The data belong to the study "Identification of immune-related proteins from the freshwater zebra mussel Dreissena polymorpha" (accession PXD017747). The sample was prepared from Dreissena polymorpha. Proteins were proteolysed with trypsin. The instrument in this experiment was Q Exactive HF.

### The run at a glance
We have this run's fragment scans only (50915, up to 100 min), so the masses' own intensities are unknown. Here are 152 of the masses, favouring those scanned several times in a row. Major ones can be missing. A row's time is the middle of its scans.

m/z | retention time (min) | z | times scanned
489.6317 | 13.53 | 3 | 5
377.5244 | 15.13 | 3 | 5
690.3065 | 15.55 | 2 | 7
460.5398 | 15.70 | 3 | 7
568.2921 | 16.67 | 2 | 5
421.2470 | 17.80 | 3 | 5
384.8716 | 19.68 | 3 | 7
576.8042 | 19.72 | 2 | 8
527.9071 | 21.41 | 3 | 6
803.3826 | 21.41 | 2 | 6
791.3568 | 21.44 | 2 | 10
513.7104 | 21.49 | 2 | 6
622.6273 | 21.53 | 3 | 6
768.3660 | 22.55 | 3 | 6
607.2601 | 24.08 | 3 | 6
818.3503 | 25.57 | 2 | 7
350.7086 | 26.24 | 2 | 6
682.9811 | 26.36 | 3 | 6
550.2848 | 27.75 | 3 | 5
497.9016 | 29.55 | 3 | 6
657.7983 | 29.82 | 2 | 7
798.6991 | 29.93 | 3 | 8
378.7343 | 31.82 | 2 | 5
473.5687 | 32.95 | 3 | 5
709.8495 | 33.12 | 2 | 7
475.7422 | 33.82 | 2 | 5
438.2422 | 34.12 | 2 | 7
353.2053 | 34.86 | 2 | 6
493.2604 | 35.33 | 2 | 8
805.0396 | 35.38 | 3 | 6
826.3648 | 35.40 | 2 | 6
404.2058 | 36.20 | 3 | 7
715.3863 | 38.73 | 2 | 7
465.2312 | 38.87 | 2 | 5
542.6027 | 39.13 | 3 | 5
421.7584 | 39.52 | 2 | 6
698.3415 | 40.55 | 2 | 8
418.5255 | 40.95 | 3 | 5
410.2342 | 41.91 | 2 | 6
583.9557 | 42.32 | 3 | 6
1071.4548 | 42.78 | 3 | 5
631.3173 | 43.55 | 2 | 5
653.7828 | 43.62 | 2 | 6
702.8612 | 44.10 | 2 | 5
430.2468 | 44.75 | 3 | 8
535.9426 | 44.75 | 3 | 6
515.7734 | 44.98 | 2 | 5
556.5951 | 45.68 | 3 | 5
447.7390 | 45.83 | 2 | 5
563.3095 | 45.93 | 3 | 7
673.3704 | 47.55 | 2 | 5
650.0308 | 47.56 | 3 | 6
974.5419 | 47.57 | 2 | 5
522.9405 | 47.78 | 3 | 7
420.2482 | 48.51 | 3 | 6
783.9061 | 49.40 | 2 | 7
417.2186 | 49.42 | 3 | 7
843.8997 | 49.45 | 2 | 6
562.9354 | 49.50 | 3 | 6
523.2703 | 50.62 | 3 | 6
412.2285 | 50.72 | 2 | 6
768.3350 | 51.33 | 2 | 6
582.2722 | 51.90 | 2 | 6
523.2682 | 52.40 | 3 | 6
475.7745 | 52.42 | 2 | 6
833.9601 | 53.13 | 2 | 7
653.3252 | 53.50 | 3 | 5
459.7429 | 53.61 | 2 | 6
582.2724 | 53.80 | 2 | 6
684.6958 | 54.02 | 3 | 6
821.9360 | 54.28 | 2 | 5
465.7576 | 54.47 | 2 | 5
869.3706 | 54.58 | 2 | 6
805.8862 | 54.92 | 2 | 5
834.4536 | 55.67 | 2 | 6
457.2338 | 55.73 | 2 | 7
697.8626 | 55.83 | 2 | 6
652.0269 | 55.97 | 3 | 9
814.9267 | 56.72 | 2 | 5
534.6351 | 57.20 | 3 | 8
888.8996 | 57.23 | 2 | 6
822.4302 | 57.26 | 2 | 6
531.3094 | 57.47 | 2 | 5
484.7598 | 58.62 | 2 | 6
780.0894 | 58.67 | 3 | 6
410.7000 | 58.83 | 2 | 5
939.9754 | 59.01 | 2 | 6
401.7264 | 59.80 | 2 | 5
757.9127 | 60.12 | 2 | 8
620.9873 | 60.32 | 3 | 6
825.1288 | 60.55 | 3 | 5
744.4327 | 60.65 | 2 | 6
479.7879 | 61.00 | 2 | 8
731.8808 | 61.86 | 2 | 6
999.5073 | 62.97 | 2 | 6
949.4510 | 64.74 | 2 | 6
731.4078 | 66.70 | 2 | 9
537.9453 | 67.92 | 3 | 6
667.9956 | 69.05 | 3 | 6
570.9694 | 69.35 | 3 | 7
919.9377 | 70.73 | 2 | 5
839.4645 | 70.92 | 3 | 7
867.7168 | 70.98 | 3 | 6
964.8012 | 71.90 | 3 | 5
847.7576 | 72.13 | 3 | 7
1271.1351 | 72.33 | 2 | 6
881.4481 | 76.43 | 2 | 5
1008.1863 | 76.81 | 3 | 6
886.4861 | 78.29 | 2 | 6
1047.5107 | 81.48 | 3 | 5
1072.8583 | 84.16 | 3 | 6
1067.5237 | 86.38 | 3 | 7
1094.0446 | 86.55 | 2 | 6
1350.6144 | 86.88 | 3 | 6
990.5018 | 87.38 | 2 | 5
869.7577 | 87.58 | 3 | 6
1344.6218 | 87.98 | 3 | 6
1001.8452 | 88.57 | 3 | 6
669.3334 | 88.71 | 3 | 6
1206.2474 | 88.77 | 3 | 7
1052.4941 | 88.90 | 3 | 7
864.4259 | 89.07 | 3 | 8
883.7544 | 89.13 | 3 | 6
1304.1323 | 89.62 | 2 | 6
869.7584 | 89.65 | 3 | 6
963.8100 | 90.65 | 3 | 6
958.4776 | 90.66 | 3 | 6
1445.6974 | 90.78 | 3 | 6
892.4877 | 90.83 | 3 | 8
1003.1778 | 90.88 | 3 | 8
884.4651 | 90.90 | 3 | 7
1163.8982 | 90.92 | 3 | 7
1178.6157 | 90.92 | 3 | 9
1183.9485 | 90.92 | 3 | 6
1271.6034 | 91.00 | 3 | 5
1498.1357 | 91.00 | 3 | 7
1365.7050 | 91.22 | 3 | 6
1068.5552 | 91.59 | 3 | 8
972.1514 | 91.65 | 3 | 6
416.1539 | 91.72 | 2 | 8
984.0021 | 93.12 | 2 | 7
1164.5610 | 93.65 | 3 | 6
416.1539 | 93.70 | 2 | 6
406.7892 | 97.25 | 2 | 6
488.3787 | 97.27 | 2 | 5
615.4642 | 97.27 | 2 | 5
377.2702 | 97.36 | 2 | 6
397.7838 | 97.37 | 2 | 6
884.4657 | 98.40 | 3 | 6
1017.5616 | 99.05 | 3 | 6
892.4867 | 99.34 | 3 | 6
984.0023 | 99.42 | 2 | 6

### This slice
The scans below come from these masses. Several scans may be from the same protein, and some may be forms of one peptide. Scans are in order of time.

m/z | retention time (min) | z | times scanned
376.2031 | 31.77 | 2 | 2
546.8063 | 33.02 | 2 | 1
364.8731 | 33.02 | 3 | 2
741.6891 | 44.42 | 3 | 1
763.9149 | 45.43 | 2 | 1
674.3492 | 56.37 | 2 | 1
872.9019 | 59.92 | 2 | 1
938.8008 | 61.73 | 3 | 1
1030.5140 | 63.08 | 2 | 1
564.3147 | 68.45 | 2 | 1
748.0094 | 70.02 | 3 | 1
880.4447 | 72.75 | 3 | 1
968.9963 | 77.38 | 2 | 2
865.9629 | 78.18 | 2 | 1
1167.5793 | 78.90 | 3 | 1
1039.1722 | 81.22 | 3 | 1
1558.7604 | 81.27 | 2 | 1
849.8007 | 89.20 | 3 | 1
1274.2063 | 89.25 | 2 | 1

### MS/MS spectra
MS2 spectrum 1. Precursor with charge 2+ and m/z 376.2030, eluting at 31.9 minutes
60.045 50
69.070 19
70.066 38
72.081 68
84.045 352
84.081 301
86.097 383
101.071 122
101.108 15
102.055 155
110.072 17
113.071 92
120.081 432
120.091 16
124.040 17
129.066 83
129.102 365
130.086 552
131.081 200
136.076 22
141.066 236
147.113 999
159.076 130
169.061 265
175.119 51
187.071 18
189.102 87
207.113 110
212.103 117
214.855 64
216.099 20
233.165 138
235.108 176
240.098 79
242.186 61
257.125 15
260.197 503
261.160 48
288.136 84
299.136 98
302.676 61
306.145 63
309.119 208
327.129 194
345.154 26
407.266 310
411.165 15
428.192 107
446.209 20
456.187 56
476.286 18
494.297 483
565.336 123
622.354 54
Proposed peptide: EGASFIK
Match confidence: 0.99
Not ruled out: none close
Protein: Complement component C3 (DPMN_128616, A0A9D4H4B5)
Fragment ions: 60.045 is imm(S); 84.045 is imm(E-H2O); 84.081 is imm(K-NH3); 86.097 is imm(L/I); 101.071 is GA-CO internal; 101.108 is imm(K); 102.055 is a1; 120.081 is imm(F); 129.066 is GA internal; 129.102 is y1-H2O; 130.086 is y1-NH3; 147.113 is y1; 159.076 is a2; 169.061 is b2-H2O; 187.071 is b2; 207.113 is SF-CO internal; 216.099 is GAS internal; 233.165 is FI-CO internal; 235.108 is SF internal; 240.098 is b3-H2O; 242.186 is y2-H2O; 260.197 is y2; 261.160 is FI internal; 288.136 is ASF-H2O internal; 302.676 is y6-H2O++; 306.145 is ASF internal; 327.129 is b4-H2O; 407.266 is y3; 476.286 is y4-H2O; 494.297 is y4; 565.336 is y5; 622.354 is y6

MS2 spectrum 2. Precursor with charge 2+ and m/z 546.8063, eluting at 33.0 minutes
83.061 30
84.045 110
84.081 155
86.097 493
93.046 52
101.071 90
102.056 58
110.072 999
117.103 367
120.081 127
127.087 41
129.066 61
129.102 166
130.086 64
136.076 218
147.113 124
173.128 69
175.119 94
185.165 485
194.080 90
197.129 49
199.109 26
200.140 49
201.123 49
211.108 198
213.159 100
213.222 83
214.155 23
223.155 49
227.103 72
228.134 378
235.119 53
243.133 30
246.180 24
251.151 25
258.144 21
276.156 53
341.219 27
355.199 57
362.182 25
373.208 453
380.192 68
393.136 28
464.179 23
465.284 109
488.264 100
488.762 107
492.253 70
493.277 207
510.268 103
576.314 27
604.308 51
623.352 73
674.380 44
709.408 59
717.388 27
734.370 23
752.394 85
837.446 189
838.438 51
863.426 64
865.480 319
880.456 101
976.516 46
Proposed peptide: VQLELHPEK
Match confidence: 0.99
Not ruled out: none close
Protein: Complement component C3 (DPMN_128616, A0A9D4H4B5)
Fragment ions: 84.045 is imm(E-H2O); 84.081 is imm(K-NH3); 86.097 is imm(L/I); 101.071 is imm(Q); 102.056 is imm(E); 110.072 is imm(H); 129.102 is y1-H2O; 130.086 is y1-NH3; 147.113 is y1; 199.109 is PE-CO internal; 200.140 is a2; 211.108 is b2-NH3; 223.155 is LH-CO internal; 227.103 is PE internal; 228.134 is b2; 235.119 is HP internal; 243.133 is LE internal; 251.151 is LH internal; 258.144 is y2-H2O; 276.156 is y2; 341.219 is b3; 355.199 is y3-H2O; 362.182 is ELH-H2O internal; 373.208 is y3; 380.192 is ELH internal; 488.264 is y8-H2O++; 488.762 is y8-NH3++; 492.253 is y4-H2O; 493.277 is LELH internal; 510.268 is y4; 623.352 is y5; 752.394 is y6; 865.480 is y7; 976.516 is y8-NH3

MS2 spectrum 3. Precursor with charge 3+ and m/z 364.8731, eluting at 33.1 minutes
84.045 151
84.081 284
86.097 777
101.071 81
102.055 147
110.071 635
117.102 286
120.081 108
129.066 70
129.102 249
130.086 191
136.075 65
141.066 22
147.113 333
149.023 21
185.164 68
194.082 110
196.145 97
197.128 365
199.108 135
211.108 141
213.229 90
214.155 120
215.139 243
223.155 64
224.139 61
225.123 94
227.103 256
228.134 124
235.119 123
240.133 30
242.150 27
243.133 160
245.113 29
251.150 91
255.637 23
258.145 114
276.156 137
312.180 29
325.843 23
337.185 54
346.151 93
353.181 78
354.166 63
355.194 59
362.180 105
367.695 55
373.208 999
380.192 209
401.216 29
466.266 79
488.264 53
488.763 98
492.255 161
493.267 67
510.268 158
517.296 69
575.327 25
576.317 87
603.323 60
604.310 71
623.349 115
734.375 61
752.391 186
The same neutral mass as scan 2, in a different charge state and at about the same time. The peaks in common include scan 2's b2, y1, y2, y3, y4, y5 and y6.
Proposed peptide: VQLELHPEK
Match confidence: 0.99
Not ruled out: none close
Protein: Complement component C3 (DPMN_128616, A0A9D4H4B5)
Fragment ions: 84.045 is imm(E-H2O); 84.081 is imm(K-NH3); 86.097 is imm(L/I); 101.071 is imm(Q); 102.055 is imm(E); 110.071 is imm(H); 129.102 is y1-H2O; 130.086 is y1-NH3; 147.113 is y1; 199.108 is PE-CO internal; 211.108 is b2-NH3; 214.155 is QL-CO internal; 215.139 is LE-CO internal; 223.155 is LH-CO internal; 225.123 is LE-H2O internal; 227.103 is PE internal; 228.134 is b2; 235.119 is HP internal; 242.150 is QL internal; 243.133 is LE internal; 251.150 is LH internal; 255.637 is y4++; 258.145 is y2-H2O; 276.156 is y2; 312.180 is y5++; 355.194 is y3-H2O; 362.180 is ELH-H2O internal; 367.695 is y6-H2O++; 373.208 is y3; 380.192 is ELH internal; 488.264 is y8-H2O++; 488.763 is y8-NH3++; 492.255 is y4-H2O; 510.268 is y4; 623.349 is y5; 734.375 is y6-H2O; 752.391 is y6

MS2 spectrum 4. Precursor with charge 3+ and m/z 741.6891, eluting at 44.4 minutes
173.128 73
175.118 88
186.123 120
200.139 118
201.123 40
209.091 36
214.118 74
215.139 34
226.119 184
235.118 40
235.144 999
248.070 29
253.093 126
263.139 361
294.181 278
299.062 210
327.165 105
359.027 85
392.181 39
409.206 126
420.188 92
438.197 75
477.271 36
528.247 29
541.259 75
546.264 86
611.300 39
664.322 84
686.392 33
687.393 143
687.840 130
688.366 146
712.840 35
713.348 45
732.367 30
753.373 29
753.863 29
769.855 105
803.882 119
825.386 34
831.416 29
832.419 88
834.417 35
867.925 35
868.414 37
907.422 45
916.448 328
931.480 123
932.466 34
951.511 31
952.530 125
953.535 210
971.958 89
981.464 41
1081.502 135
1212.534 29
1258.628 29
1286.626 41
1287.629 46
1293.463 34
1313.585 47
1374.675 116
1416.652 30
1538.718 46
Proposed peptide: YVEPQTMPE[Carboxy]RPTYVHGFK
Match confidence: 0.35
Not ruled out: none close
Protein: Uncharacterized protein (DPMN_059662, A0A9D4HGV9), if the peptide is right
Fragment ions: 226.119 is PQ internal; 235.144 is a2; 263.139 is b2; 294.181 is y2; 327.165 is PQT internal; 392.181 is b3; 611.300 is y15+++; 687.840 is y11++; 753.373 is y12++; 803.882 is y13++; 834.417 is y7-NH3; 867.925 is y14++; 868.414 is b14++; 907.422 is y15-H2O++; 916.448 is y15++; 931.480 is y8-NH3; 971.958 is y16-H2O++; 1374.675 is y11

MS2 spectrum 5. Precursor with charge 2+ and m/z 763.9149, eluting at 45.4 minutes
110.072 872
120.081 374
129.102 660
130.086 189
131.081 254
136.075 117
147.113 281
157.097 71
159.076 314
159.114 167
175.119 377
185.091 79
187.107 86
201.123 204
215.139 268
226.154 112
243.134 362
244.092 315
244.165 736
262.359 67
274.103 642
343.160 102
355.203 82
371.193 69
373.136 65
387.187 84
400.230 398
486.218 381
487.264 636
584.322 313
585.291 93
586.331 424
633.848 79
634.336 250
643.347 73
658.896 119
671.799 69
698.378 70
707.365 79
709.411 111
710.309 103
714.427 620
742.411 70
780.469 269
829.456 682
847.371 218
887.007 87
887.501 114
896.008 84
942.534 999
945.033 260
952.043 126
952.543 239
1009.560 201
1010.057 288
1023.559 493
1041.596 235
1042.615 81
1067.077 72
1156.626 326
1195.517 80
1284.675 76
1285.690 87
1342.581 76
Proposed peptide: LEQDVLDKVSPAGR
Match confidence: 0.70
Not ruled out: LEQDVIDKVSPAGR, 0.30
Mass alone cannot separate the I and L versions.
Protein: Complement component C3 (DPMN_128616, A0A9D4H4B5)
Fragment ions for the first candidate: 157.097 is SP-CO internal; 159.114 is VS-CO internal; 175.119 is y1; 185.091 is SP internal; 187.107 is VS internal; 215.139 is a2; 243.134 is b2; 244.092 is QD internal; 343.160 is QDV internal; 371.193 is b3; 373.136 is EQD internal; 400.230 is y4; 486.218 is b4; 487.264 is y5; 585.291 is b5; 586.331 is y6; 633.848 is y12-H2O++; 634.336 is y12-NH3++; 698.378 is b6; 707.365 is y13++; 714.427 is y7; 829.456 is y8; 942.534 is y9; 1041.596 is y10; 1156.626 is y11; 1284.675 is y12

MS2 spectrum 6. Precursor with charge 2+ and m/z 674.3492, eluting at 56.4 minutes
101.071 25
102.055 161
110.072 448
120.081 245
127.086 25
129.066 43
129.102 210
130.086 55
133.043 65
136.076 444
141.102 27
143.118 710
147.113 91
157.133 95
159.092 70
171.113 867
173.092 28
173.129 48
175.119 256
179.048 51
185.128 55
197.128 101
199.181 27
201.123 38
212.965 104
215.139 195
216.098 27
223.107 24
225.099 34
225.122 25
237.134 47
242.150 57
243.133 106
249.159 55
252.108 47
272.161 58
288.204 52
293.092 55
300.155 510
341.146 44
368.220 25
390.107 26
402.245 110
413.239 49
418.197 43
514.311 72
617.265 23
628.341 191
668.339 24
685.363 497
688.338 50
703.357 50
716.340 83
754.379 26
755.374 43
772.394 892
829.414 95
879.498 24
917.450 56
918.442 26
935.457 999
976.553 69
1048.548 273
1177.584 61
Proposed peptide: GLEIYSGPENIR
Match confidence: 0.99
Not ruled out: none close
Protein: Uncharacterized protein (DPMN_059662, A0A9D4HGV9)
Fragment ions: 102.055 is imm(E); 136.076 is imm(Y); 143.118 is a2; 171.113 is b2; 175.119 is y1; 215.139 is LE-CO internal; 225.122 is LE-H2O internal; 243.133 is LE internal; 272.161 is a3; 288.204 is y2; 300.155 is b3; 341.146 is PEN internal; 402.245 is y3; 413.239 is b4; 628.341 is y5; 668.339 is y6-NH3; 685.363 is y6; 754.379 is y7-H2O; 755.374 is y7-NH3; 772.394 is y7; 917.450 is y8-H2O; 935.457 is y8; 1048.548 is y9; 1177.584 is y10

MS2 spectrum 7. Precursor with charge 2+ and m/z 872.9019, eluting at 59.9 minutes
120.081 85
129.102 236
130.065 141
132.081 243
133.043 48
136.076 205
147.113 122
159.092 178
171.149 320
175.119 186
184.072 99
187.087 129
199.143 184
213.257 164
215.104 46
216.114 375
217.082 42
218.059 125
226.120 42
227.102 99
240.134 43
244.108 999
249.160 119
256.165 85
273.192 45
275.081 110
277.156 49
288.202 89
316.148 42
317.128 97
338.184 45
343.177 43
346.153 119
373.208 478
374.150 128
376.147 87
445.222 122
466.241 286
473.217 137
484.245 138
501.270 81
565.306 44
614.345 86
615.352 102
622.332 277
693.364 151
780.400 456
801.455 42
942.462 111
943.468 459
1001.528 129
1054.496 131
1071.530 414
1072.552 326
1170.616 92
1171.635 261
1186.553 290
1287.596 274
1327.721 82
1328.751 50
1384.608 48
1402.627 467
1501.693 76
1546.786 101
Proposed peptide: GWVDTDQYSAGVGAYR
Match confidence: 0.99
Not ruled out: none close
Protein: Uncharacterized protein (DPMN_059662, A0A9D4HGV9)
Fragment ions: 136.076 is imm(Y); 159.092 is imm(W); 175.119 is y1; 215.104 is VD internal; 216.114 is a2; 217.082 is DT internal; 244.108 is b2; 316.148 is VDT internal; 338.184 is y2; 343.177 is b3; 466.241 is y4; 565.306 is y5; 622.332 is y6; 693.364 is y7; 780.400 is y8; 943.468 is y9; 1054.496 is y10-NH3; 1071.530 is y10; 1186.553 is y11; 1287.596 is y12; 1384.608 is y13-H2O; 1402.627 is y13; 1501.693 is y14

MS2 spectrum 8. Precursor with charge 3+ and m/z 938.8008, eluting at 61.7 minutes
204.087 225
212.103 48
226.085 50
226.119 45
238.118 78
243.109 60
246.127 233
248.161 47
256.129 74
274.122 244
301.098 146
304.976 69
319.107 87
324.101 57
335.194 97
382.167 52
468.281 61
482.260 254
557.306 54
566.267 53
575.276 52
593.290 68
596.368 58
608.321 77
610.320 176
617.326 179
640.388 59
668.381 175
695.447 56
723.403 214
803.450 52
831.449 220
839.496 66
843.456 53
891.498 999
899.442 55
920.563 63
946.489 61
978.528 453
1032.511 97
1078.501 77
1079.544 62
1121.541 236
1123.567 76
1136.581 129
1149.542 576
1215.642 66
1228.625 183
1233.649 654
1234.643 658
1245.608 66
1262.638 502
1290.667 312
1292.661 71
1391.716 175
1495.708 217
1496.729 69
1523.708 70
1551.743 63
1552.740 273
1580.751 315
Proposed peptide: GRLN[Deamidated]KVYC[Carbamidomethyl]SAIC[Carbamidomethyl]TGPGTSPALQFSTK
Match confidence: 0.75
Not ruled out: GRLNKVYC[Carbamidomethyl]SAIC[Carbamidomethyl]TGPGTSPALQFSTK selected as M+1, 0.15
The extra dalton could be deamidation or an isotope peak.
Protein: Uncharacterized protein (DPMN_059662, A0A9D4HGV9)
Fragment ions for the first candidate: 212.103 is GPG internal; 238.118 is TGP-H2O internal; 248.161 is y2; 256.129 is TGP internal; 301.098 is C[Carbamidomethyl]SA-H2O internal; 319.107 is C[Carbamidomethyl]SA internal; 335.194 is y3; 482.260 is y4; 557.306 is PALQF internal; 593.290 is y5-NH3; 608.321 is y12-H2O++; 610.320 is y5; 617.326 is y12++; 723.403 is y6; 891.498 is y8; 978.528 is y9; 1079.544 is b9; 1136.581 is y11; 1215.642 is y12-H2O; 1233.649 is y12; 1234.643 is y12 isotope; 1290.667 is y13; 1391.716 is y14; 1551.743 is y15

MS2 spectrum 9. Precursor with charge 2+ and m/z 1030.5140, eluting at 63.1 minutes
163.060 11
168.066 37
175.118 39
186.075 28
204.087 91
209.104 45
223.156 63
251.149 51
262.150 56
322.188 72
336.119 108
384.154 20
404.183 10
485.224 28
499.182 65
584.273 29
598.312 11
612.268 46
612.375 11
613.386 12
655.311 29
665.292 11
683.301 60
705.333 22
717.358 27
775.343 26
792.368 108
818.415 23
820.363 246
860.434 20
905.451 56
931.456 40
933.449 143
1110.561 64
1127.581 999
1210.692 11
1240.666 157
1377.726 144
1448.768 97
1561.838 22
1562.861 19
Proposed peptide: DGYYLAHIPVANQNLESR
Match confidence: 0.99
Not ruled out: none close
Protein: Complement component C3 (DPMN_128616, A0A9D4H4B5)
Fragment ions: 175.118 is y1; 209.104 is AH internal; 223.156 is HI-CO internal; 251.149 is HI internal; 262.150 is y2; 322.188 is LAH internal; 336.119 is b3; 384.154 is GYY internal; 499.182 is b4; 584.273 is a5; 612.268 is b5; 655.311 is a6; 665.292 is b6-H2O; 683.301 is b6; 792.368 is a7; 820.363 is b7; 860.434 is y7; 905.451 is a8; 931.456 is y8; 933.449 is b8; 1110.561 is y10-NH3; 1127.581 is y10; 1240.666 is y11; 1377.726 is y12; 1448.768 is y13; 1561.838 is y14

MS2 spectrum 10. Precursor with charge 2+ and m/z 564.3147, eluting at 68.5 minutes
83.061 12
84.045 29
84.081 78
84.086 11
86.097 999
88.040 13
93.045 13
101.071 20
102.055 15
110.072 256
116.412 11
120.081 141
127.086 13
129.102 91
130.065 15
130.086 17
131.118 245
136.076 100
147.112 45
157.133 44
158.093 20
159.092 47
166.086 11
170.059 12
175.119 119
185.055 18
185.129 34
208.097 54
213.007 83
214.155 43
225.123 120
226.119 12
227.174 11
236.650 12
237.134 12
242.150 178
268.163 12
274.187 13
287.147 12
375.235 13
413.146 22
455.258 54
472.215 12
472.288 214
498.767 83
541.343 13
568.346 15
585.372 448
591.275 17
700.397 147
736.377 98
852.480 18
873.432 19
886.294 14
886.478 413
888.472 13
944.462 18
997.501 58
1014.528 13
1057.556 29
Proposed peptide: IQWDLPTVR
Match confidence: 0.99
Not ruled out: none close
Protein: Uncharacterized protein (DPMN_059662, A0A9D4HGV9)
Fragment ions: 84.045 is imm(Q-NH3); 86.097 is imm(L/I); 88.040 is imm(D); 101.071 is imm(Q); 158.093 is y1-NH3; 159.092 is imm(W); 175.119 is y1; 214.155 is a2; 225.123 is b2-NH3; 236.650 is y4++; 242.150 is b2; 274.187 is y2; 375.235 is y3; 455.258 is y4-NH3; 472.288 is y4; 498.767 is y8-H2O++; 568.346 is y5-NH3; 585.372 is y5; 700.397 is y6; 886.478 is y7; 997.501 is y8-NH3; 1014.528 is y8

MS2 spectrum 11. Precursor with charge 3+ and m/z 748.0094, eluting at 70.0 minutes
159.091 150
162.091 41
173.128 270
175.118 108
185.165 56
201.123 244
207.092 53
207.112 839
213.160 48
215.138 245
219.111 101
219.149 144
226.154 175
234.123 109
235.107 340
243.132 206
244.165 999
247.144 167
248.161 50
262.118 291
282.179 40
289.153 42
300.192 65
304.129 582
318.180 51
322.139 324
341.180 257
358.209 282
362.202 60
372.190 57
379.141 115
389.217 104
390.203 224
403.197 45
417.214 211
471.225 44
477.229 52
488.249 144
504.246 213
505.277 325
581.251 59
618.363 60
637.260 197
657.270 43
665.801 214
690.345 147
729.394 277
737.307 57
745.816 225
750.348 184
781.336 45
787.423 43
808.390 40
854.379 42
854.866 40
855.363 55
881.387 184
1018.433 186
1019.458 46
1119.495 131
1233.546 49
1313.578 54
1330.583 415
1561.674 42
Proposed peptide: SFSLVFAC[Carbamidomethyl]PNTHMLC[Carbamidomethyl]DNTK
Match confidence: 0.99
Not ruled out: none close
Protein: Uncharacterized protein (DPMN_059662, A0A9D4HGV9)
Fragment ions: 173.128 is SL-CO internal; 185.165 is LV-CO internal; 201.123 is SL internal; 207.112 is a2; 213.160 is LV internal; 219.111 is FA internal; 219.149 is VF-CO internal; 235.107 is b2; 247.144 is VF internal; 248.161 is y2; 282.179 is SLV-H2O internal; 300.192 is SLV internal; 304.129 is b3-H2O; 318.180 is VFA internal; 322.139 is b3; 362.202 is y3; 379.141 is FAC[Carbamidomethyl] internal; 417.214 is b4-H2O; 477.229 is y4; 581.251 is PNTHM internal; 637.260 is y5; 665.801 is y11++; 737.307 is y12-NH3++; 745.816 is y12++; 750.348 is y6; 781.336 is y13++; 854.866 is y14++; 855.363 is y14++ isotope; 881.387 is y7; 1018.433 is y8; 1119.495 is y9; 1233.546 is y10; 1313.578 is y11-NH3; 1330.583 is y11; 1561.674 is y13

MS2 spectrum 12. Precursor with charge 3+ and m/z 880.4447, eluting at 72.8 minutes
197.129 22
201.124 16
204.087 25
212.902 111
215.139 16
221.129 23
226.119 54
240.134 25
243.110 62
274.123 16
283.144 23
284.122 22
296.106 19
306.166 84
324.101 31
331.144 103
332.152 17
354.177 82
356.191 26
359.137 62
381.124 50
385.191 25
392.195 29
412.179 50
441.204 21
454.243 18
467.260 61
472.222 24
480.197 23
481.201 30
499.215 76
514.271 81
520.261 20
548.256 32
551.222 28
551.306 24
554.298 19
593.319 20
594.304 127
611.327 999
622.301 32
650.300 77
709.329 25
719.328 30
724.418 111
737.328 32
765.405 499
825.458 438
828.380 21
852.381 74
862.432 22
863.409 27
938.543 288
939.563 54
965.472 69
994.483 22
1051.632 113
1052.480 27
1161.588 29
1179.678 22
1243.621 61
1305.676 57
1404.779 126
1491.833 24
Proposed peptide: GLC[Carbamidomethyl]YGVSPGEQSPQQLITLPPNGAR
Match confidence: 0.99
Not ruled out: none close
Protein: Complement component C3 (DPMN_128616, A0A9D4H4B5)
Fragment ions: 197.129 is IT-H2O internal; 215.139 is IT internal; 226.119 is PQ internal; 243.110 is NGA internal; 274.123 is LC[Carbamidomethyl] internal; 284.122 is PGE internal; 296.106 is C[Carbamidomethyl]Y-CO internal; 306.166 is y6++; 324.101 is C[Carbamidomethyl]Y internal; 331.144 is b3; 354.177 is PQQ internal; 381.124 is C[Carbamidomethyl]YG internal; 467.260 is PQQL internal; 499.215 is PGEQS internal; 514.271 is y5; 551.222 is b5; 594.304 is y6-NH3; 611.327 is y6; 622.301 is a6; 650.300 is b6; 709.329 is a7; 719.328 is b7-H2O; 724.418 is y7; 737.328 is b7; 825.458 is y8; 938.543 is y9; 1051.632 is y10; 1179.678 is y11; 1404.779 is y13; 1491.833 is y14

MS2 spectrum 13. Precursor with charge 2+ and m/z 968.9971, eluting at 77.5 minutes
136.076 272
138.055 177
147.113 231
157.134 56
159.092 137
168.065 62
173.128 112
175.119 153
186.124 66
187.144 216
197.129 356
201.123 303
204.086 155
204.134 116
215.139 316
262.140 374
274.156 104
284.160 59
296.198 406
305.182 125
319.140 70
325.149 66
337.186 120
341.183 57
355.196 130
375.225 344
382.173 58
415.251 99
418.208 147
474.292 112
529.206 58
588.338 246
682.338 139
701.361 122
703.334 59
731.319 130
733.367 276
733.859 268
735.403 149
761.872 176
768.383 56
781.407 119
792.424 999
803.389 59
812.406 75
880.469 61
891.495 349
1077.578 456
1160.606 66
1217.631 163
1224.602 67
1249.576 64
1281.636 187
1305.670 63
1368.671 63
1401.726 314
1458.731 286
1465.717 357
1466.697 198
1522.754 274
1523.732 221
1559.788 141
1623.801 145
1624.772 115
Proposed peptide: LTVTGPSGM[Oxidation]WVGFNVIDK
Match confidence: 0.99
Not ruled out: none close
Protein: Complement component C3 (DPMN_128616, A0A9D4H4B5)
Fragment ions: 147.113 is y1; 159.092 is imm(W); 173.128 is TV-CO internal; 187.144 is a2; 197.129 is b2-H2O; 201.123 is TV internal; 215.139 is b2; 262.140 is y2; 296.198 is b3-H2O; 319.140 is GFN internal; 355.196 is VTGP internal; 375.225 is y3; 415.251 is b4; 418.208 is VGFN internal; 474.292 is y4; 588.338 is y5; 701.361 is y13-CH4SO++; 733.367 is y13++; 735.403 is y6; 761.872 is y14++; 792.424 is y7; 803.389 is y15-H2O++; 812.406 is y15++; 891.495 is y8; 1077.578 is y9; 1160.606 is y10-CH4SO; 1217.631 is y11-CH4SO; 1224.602 is y10; 1281.636 is y11; 1368.671 is y12; 1401.726 is y13-CH4SO; 1458.731 is y14-CH4SO; 1465.717 is y13; 1522.754 is y14; 1559.788 is y15-CH4SO; 1623.801 is y15

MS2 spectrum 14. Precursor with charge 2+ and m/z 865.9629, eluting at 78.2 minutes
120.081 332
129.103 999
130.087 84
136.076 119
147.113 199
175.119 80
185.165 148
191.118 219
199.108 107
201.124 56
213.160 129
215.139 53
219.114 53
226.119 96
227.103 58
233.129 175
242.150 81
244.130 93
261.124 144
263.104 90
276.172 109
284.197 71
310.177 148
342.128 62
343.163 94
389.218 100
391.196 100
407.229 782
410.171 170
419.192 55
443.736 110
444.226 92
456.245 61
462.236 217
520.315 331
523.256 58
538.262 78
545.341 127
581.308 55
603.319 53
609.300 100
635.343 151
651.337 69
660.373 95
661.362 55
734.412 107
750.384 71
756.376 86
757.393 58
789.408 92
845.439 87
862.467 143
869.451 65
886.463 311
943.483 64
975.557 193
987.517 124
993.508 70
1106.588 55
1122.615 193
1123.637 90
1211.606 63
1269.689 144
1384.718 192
Proposed peptide: TLKELFVQVDLPYK, carrying a potassium ion in place of a proton (+37.956 Da) at an undetermined site
Match confidence: 0.90
Not ruled out: none close
Protein: Complement component C3 (DPMN_128616, A0A9D4H4B5)
Fragment ions: 120.081 is imm(F); 129.103 is y1-H2O; 130.087 is y1-NH3; 136.076 is imm(Y); 147.113 is y1; 215.139 is b2; 310.177 is y2; 343.163 is QVD internal; 389.218 is y3-H2O; 407.229 is y3; 456.245 is QVDL internal; 520.315 is y4; 635.343 is y5; 734.412 is y6; 750.384 is y12-NH3++; 845.439 is y7-NH3; 862.467 is y7; 869.451 is b7; 1211.606 is b10

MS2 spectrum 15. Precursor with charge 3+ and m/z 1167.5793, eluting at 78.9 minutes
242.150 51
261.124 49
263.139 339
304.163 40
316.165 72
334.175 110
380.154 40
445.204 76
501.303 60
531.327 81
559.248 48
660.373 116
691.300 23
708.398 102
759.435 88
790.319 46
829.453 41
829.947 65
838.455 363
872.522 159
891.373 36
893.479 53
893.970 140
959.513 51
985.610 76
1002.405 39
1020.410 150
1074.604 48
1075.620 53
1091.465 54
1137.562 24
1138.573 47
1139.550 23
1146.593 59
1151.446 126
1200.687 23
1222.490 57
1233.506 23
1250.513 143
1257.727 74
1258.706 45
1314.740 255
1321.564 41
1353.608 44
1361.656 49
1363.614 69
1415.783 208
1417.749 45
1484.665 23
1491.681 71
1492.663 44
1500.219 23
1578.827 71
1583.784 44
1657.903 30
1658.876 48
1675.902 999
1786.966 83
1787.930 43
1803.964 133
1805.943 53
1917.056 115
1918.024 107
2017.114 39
Proposed peptide: VYAPAFENC[Carbamidomethyl]ATEMVLQPYTGGSQILVEKVER selected as M+1
Match confidence: 0.85
Not ruled out: none close
Protein: Complement component C3 (DPMN_128616, A0A9D4H4B5)
Fragment ions: 242.150 is LQ internal; 261.124 is PY internal; 263.139 is b2; 304.163 is y2; 316.165 is b3-H2O; 334.175 is b3; 531.327 is y4; 559.248 is PAFEN internal; 660.373 is y5; 708.398 is y13++; 759.435 is y6; 829.453 is y15-H2O++; 829.947 is y15-NH3++; 838.455 is y15++; 872.522 is y7; 893.479 is y16-H2O++; 893.970 is y16-NH3++; 985.610 is y8; 1200.687 is y10; 1257.727 is y11; 1314.740 is y12; 1415.783 is y13; 1578.827 is y14; 1583.784 is y28++; 1657.903 is y15-H2O; 1658.876 is y15-NH3; 1675.902 is y15; 1786.966 is y16-NH3; 1803.964 is y16; 1917.056 is y17

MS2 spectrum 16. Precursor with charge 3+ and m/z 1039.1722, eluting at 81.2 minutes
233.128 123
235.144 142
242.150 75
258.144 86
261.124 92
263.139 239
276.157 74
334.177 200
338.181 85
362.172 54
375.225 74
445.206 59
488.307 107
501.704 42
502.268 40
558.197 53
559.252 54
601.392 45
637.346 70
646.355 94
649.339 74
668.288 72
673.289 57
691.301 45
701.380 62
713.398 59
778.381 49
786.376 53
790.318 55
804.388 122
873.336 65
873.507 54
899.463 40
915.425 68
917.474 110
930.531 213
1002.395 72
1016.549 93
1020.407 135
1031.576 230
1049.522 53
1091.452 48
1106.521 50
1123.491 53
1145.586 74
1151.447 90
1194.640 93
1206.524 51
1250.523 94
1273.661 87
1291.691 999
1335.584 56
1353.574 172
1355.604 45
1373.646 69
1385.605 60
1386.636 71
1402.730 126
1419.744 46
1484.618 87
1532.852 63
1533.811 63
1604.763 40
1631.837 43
Proposed peptide: VYAPAFENC[Carbamidomethyl]ATEMVLQPYTGGSQILVEK
Match confidence: 0.99
Not ruled out: none close
Protein: Complement component C3 (DPMN_128616, A0A9D4H4B5)
Fragment ions: 233.128 is PY-CO internal; 235.144 is a2; 242.150 is LQ internal; 258.144 is y2-H2O; 261.124 is PY internal; 263.139 is b2; 276.157 is y2; 334.177 is b3; 362.172 is PYT internal; 375.225 is y3; 445.206 is PAFE internal; 488.307 is y4; 502.268 is b5; 559.252 is PAFEN internal; 601.392 is y5; 637.346 is y12-H2O++; 646.355 is y12++; 649.339 is b6; 701.380 is y13-H2O++; 778.381 is b7; 873.507 is y8; 930.531 is y9; 1031.576 is y10; 1123.491 is b10; 1194.640 is y11; 1206.524 is b11-H2O; 1273.661 is y12-H2O; 1291.691 is y12; 1335.584 is b12-H2O; 1353.574 is b12; 1402.730 is y13-NH3; 1419.744 is y13; 1484.618 is b13; 1532.852 is y14

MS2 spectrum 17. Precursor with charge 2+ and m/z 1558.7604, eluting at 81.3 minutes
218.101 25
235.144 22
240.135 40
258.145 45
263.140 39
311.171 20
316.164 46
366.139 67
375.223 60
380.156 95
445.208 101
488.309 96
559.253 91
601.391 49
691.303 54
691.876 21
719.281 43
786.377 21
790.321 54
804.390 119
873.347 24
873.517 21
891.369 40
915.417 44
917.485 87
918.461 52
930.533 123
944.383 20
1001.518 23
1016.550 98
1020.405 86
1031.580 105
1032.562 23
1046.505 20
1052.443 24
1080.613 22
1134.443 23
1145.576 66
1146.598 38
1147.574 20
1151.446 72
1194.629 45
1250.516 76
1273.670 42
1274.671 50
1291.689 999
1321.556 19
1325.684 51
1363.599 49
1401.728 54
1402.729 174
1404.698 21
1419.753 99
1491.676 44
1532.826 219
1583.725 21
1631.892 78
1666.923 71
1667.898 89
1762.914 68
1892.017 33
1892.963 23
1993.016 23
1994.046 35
Proposed peptide: VYAPAFENC[Carbamidomethyl]ATEMVLQPYTGGSQILVEK selected as M+1
Match confidence: 0.98
Not ruled out: none close
Protein: Complement component C3 (DPMN_128616, A0A9D4H4B5)
Fragment ions: 235.144 is a2; 240.135 is APA internal; 258.145 is y2-H2O; 263.140 is b2; 316.164 is b3-H2O; 375.223 is y3; 445.208 is PAFE internal; 488.309 is y4; 559.253 is PAFEN internal; 601.391 is y5; 719.281 is PAFENC[Carbamidomethyl] internal; 873.517 is y8; 930.533 is y9; 1031.580 is y10; 1052.443 is b9; 1194.629 is y11; 1273.670 is y12-H2O; 1274.671 is y12-NH3; 1291.689 is y12; 1401.728 is y13-H2O; 1402.729 is y13-NH3; 1419.753 is y13; 1532.826 is y14; 1631.892 is y15; 1762.914 is y16; 1892.017 is y17; 1993.016 is y18

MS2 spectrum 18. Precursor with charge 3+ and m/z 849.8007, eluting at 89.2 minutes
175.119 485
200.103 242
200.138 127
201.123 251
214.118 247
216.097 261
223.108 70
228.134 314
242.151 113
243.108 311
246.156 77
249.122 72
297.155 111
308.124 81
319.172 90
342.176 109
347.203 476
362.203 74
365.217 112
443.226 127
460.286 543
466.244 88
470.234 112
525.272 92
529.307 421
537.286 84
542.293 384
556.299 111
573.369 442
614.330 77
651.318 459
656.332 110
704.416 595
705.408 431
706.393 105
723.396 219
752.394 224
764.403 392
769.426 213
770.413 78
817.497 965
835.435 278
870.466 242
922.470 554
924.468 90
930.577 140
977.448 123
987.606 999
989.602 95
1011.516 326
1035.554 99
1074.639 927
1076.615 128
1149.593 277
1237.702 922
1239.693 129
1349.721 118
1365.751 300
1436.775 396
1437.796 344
Proposed peptide: VNTNININQVAQYSGILMLITAR selected as M+1
Match confidence: 0.99
Not ruled out: none close
Protein: Complement component C3 (DPMN_128616, A0A9D4H4B5)
Fragment ions: 175.119 is y1; 200.103 is AQ internal; 200.138 is NI-CO internal; 214.118 is b2; 216.097 is NT internal; 228.134 is NI internal; 243.108 is NQ internal; 246.156 is y2; 297.155 is b3-H2O; 308.124 is YSG internal; 342.176 is NIN internal; 347.203 is y3; 443.226 is NTNI internal; 460.286 is y4; 470.234 is NINQ internal; 525.272 is b5-NH3; 529.307 is y10-NH3++; 542.293 is b5; 573.369 is y5; 656.332 is b6; 704.416 is y6; 752.394 is b7-NH3; 769.426 is b7; 817.497 is y7; 930.577 is y8; 987.606 is y9; 1011.516 is b9; 1074.639 is y10; 1237.702 is y11; 1365.751 is y12; 1436.775 is y13

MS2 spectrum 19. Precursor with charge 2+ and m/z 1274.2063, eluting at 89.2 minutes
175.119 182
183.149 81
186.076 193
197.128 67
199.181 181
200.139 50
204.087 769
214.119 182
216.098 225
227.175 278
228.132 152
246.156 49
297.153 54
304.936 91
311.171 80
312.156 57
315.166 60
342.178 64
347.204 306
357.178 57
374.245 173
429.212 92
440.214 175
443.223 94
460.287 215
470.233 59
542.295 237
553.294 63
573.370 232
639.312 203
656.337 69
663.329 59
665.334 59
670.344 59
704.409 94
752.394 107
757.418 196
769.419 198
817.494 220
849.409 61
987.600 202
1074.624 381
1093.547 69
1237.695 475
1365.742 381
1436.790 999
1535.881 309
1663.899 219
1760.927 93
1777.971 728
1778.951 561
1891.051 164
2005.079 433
Proposed peptide: VNTNININQVAQYSGILMLITAR selected as M+1
Match confidence: 0.90
Not ruled out: none close
Protein: Complement component C3 (DPMN_128616, A0A9D4H4B5)
Fragment ions: 175.119 is y1; 199.181 is IL-CO internal; 200.139 is NI-CO internal; 214.119 is b2; 216.098 is NT internal; 227.175 is IL internal; 228.132 is NI internal; 246.156 is y2; 297.153 is b3-H2O; 315.166 is b3; 342.178 is NIN internal; 347.204 is y3; 429.212 is b4; 443.223 is NTNI internal; 460.287 is y4; 470.233 is NINQ internal; 542.295 is b5; 573.370 is y5; 639.312 is b6-NH3; 656.337 is b6; 704.409 is y6; 752.394 is b7-NH3; 769.419 is b7; 817.494 is y7; 987.600 is y9; 1074.624 is y10; 1093.547 is b10-NH3; 1237.695 is y11; 1365.742 is y12; 1436.790 is y13; 1535.881 is y14; 1663.899 is y15; 1760.927 is y16-NH3; 1777.971 is y16; 1891.051 is y17; 2005.079 is y18

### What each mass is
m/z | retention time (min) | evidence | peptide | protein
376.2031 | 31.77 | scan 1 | EGASFIK | Complement component C3 (A0A9D4H4B5)
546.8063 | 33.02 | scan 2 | VQLELHPEK | Complement component C3 (A0A9D4H4B5)
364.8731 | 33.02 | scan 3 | VQLELHPEK | Complement component C3 (A0A9D4H4B5)
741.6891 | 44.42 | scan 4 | YVEPQTMPE[Carboxy]RPTYVHGFK (only a guess) | Uncharacterized protein (A0A9D4HGV9), if the peptide is right
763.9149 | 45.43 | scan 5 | LEQDVLDKVSPAGR (I or L uncertain) | Complement component C3 (A0A9D4H4B5)
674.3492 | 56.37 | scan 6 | GLEIYSGPENIR | Uncharacterized protein (A0A9D4HGV9)
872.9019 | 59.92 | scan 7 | GWVDTDQYSAGVGAYR | Uncharacterized protein (A0A9D4HGV9)
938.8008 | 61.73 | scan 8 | GRLN[Deamidated]KVYC[Carbamidomethyl]SAIC[Carbamidomethyl]TGPGTSPALQFSTK (uncertain) | Uncharacterized protein (A0A9D4HGV9)
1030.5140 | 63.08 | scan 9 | DGYYLAHIPVANQNLESR | Complement component C3 (A0A9D4H4B5)
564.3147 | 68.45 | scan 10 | IQWDLPTVR | Uncharacterized protein (A0A9D4HGV9)
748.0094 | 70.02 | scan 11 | SFSLVFAC[Carbamidomethyl]PNTHMLC[Carbamidomethyl]DNTK | Uncharacterized protein (A0A9D4HGV9)
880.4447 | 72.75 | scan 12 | GLC[Carbamidomethyl]YGVSPGEQSPQQLITLPPNGAR | Complement component C3 (A0A9D4H4B5)
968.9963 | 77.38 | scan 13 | LTVTGPSGM[Oxidation]WVGFNVIDK | Complement component C3 (A0A9D4H4B5)
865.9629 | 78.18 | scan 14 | TLKELFVQVDLPYK and a potassium ion in place of a proton (+37.956 Da), position not fixed by the fragments | Complement component C3 (A0A9D4H4B5)
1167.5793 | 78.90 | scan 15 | VYAPAFENC[Carbamidomethyl]ATEMVLQPYTGGSQILVEKVER selected as M+1 | Complement component C3 (A0A9D4H4B5)
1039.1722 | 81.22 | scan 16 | VYAPAFENC[Carbamidomethyl]ATEMVLQPYTGGSQILVEK | Complement component C3 (A0A9D4H4B5)
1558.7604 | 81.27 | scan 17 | VYAPAFENC[Carbamidomethyl]ATEMVLQPYTGGSQILVEK selected as M+1 | Complement component C3 (A0A9D4H4B5)
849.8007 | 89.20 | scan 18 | VNTNININQVAQYSGILMLITAR selected as M+1 | Complement component C3 (A0A9D4H4B5)
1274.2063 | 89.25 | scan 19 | VNTNININQVAQYSGILMLITAR selected as M+1 | Complement component C3 (A0A9D4H4B5)

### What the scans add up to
- Scans 1, 2, 3, 5, 9, 12, 13, 14, 15, 16, 17, 18 and 19: 10 peptides of Complement component C3 (DPMN_128616, A0A9D4H4B5). These scans cover residues 403-420, 424-484, 503-516, 542-550, 561-578, 818-831 and 863-887 of its 1083 residues.
- Scans 6, 7, 8, 10 and 11: 5 peptides of Uncharacterized protein (DPMN_059662, A0A9D4HGV9). These scans cover residues 373-388, 776-787, 798-806, 909-934 and 987-1005 of its 1389 residues. Scan 4 may belong here too.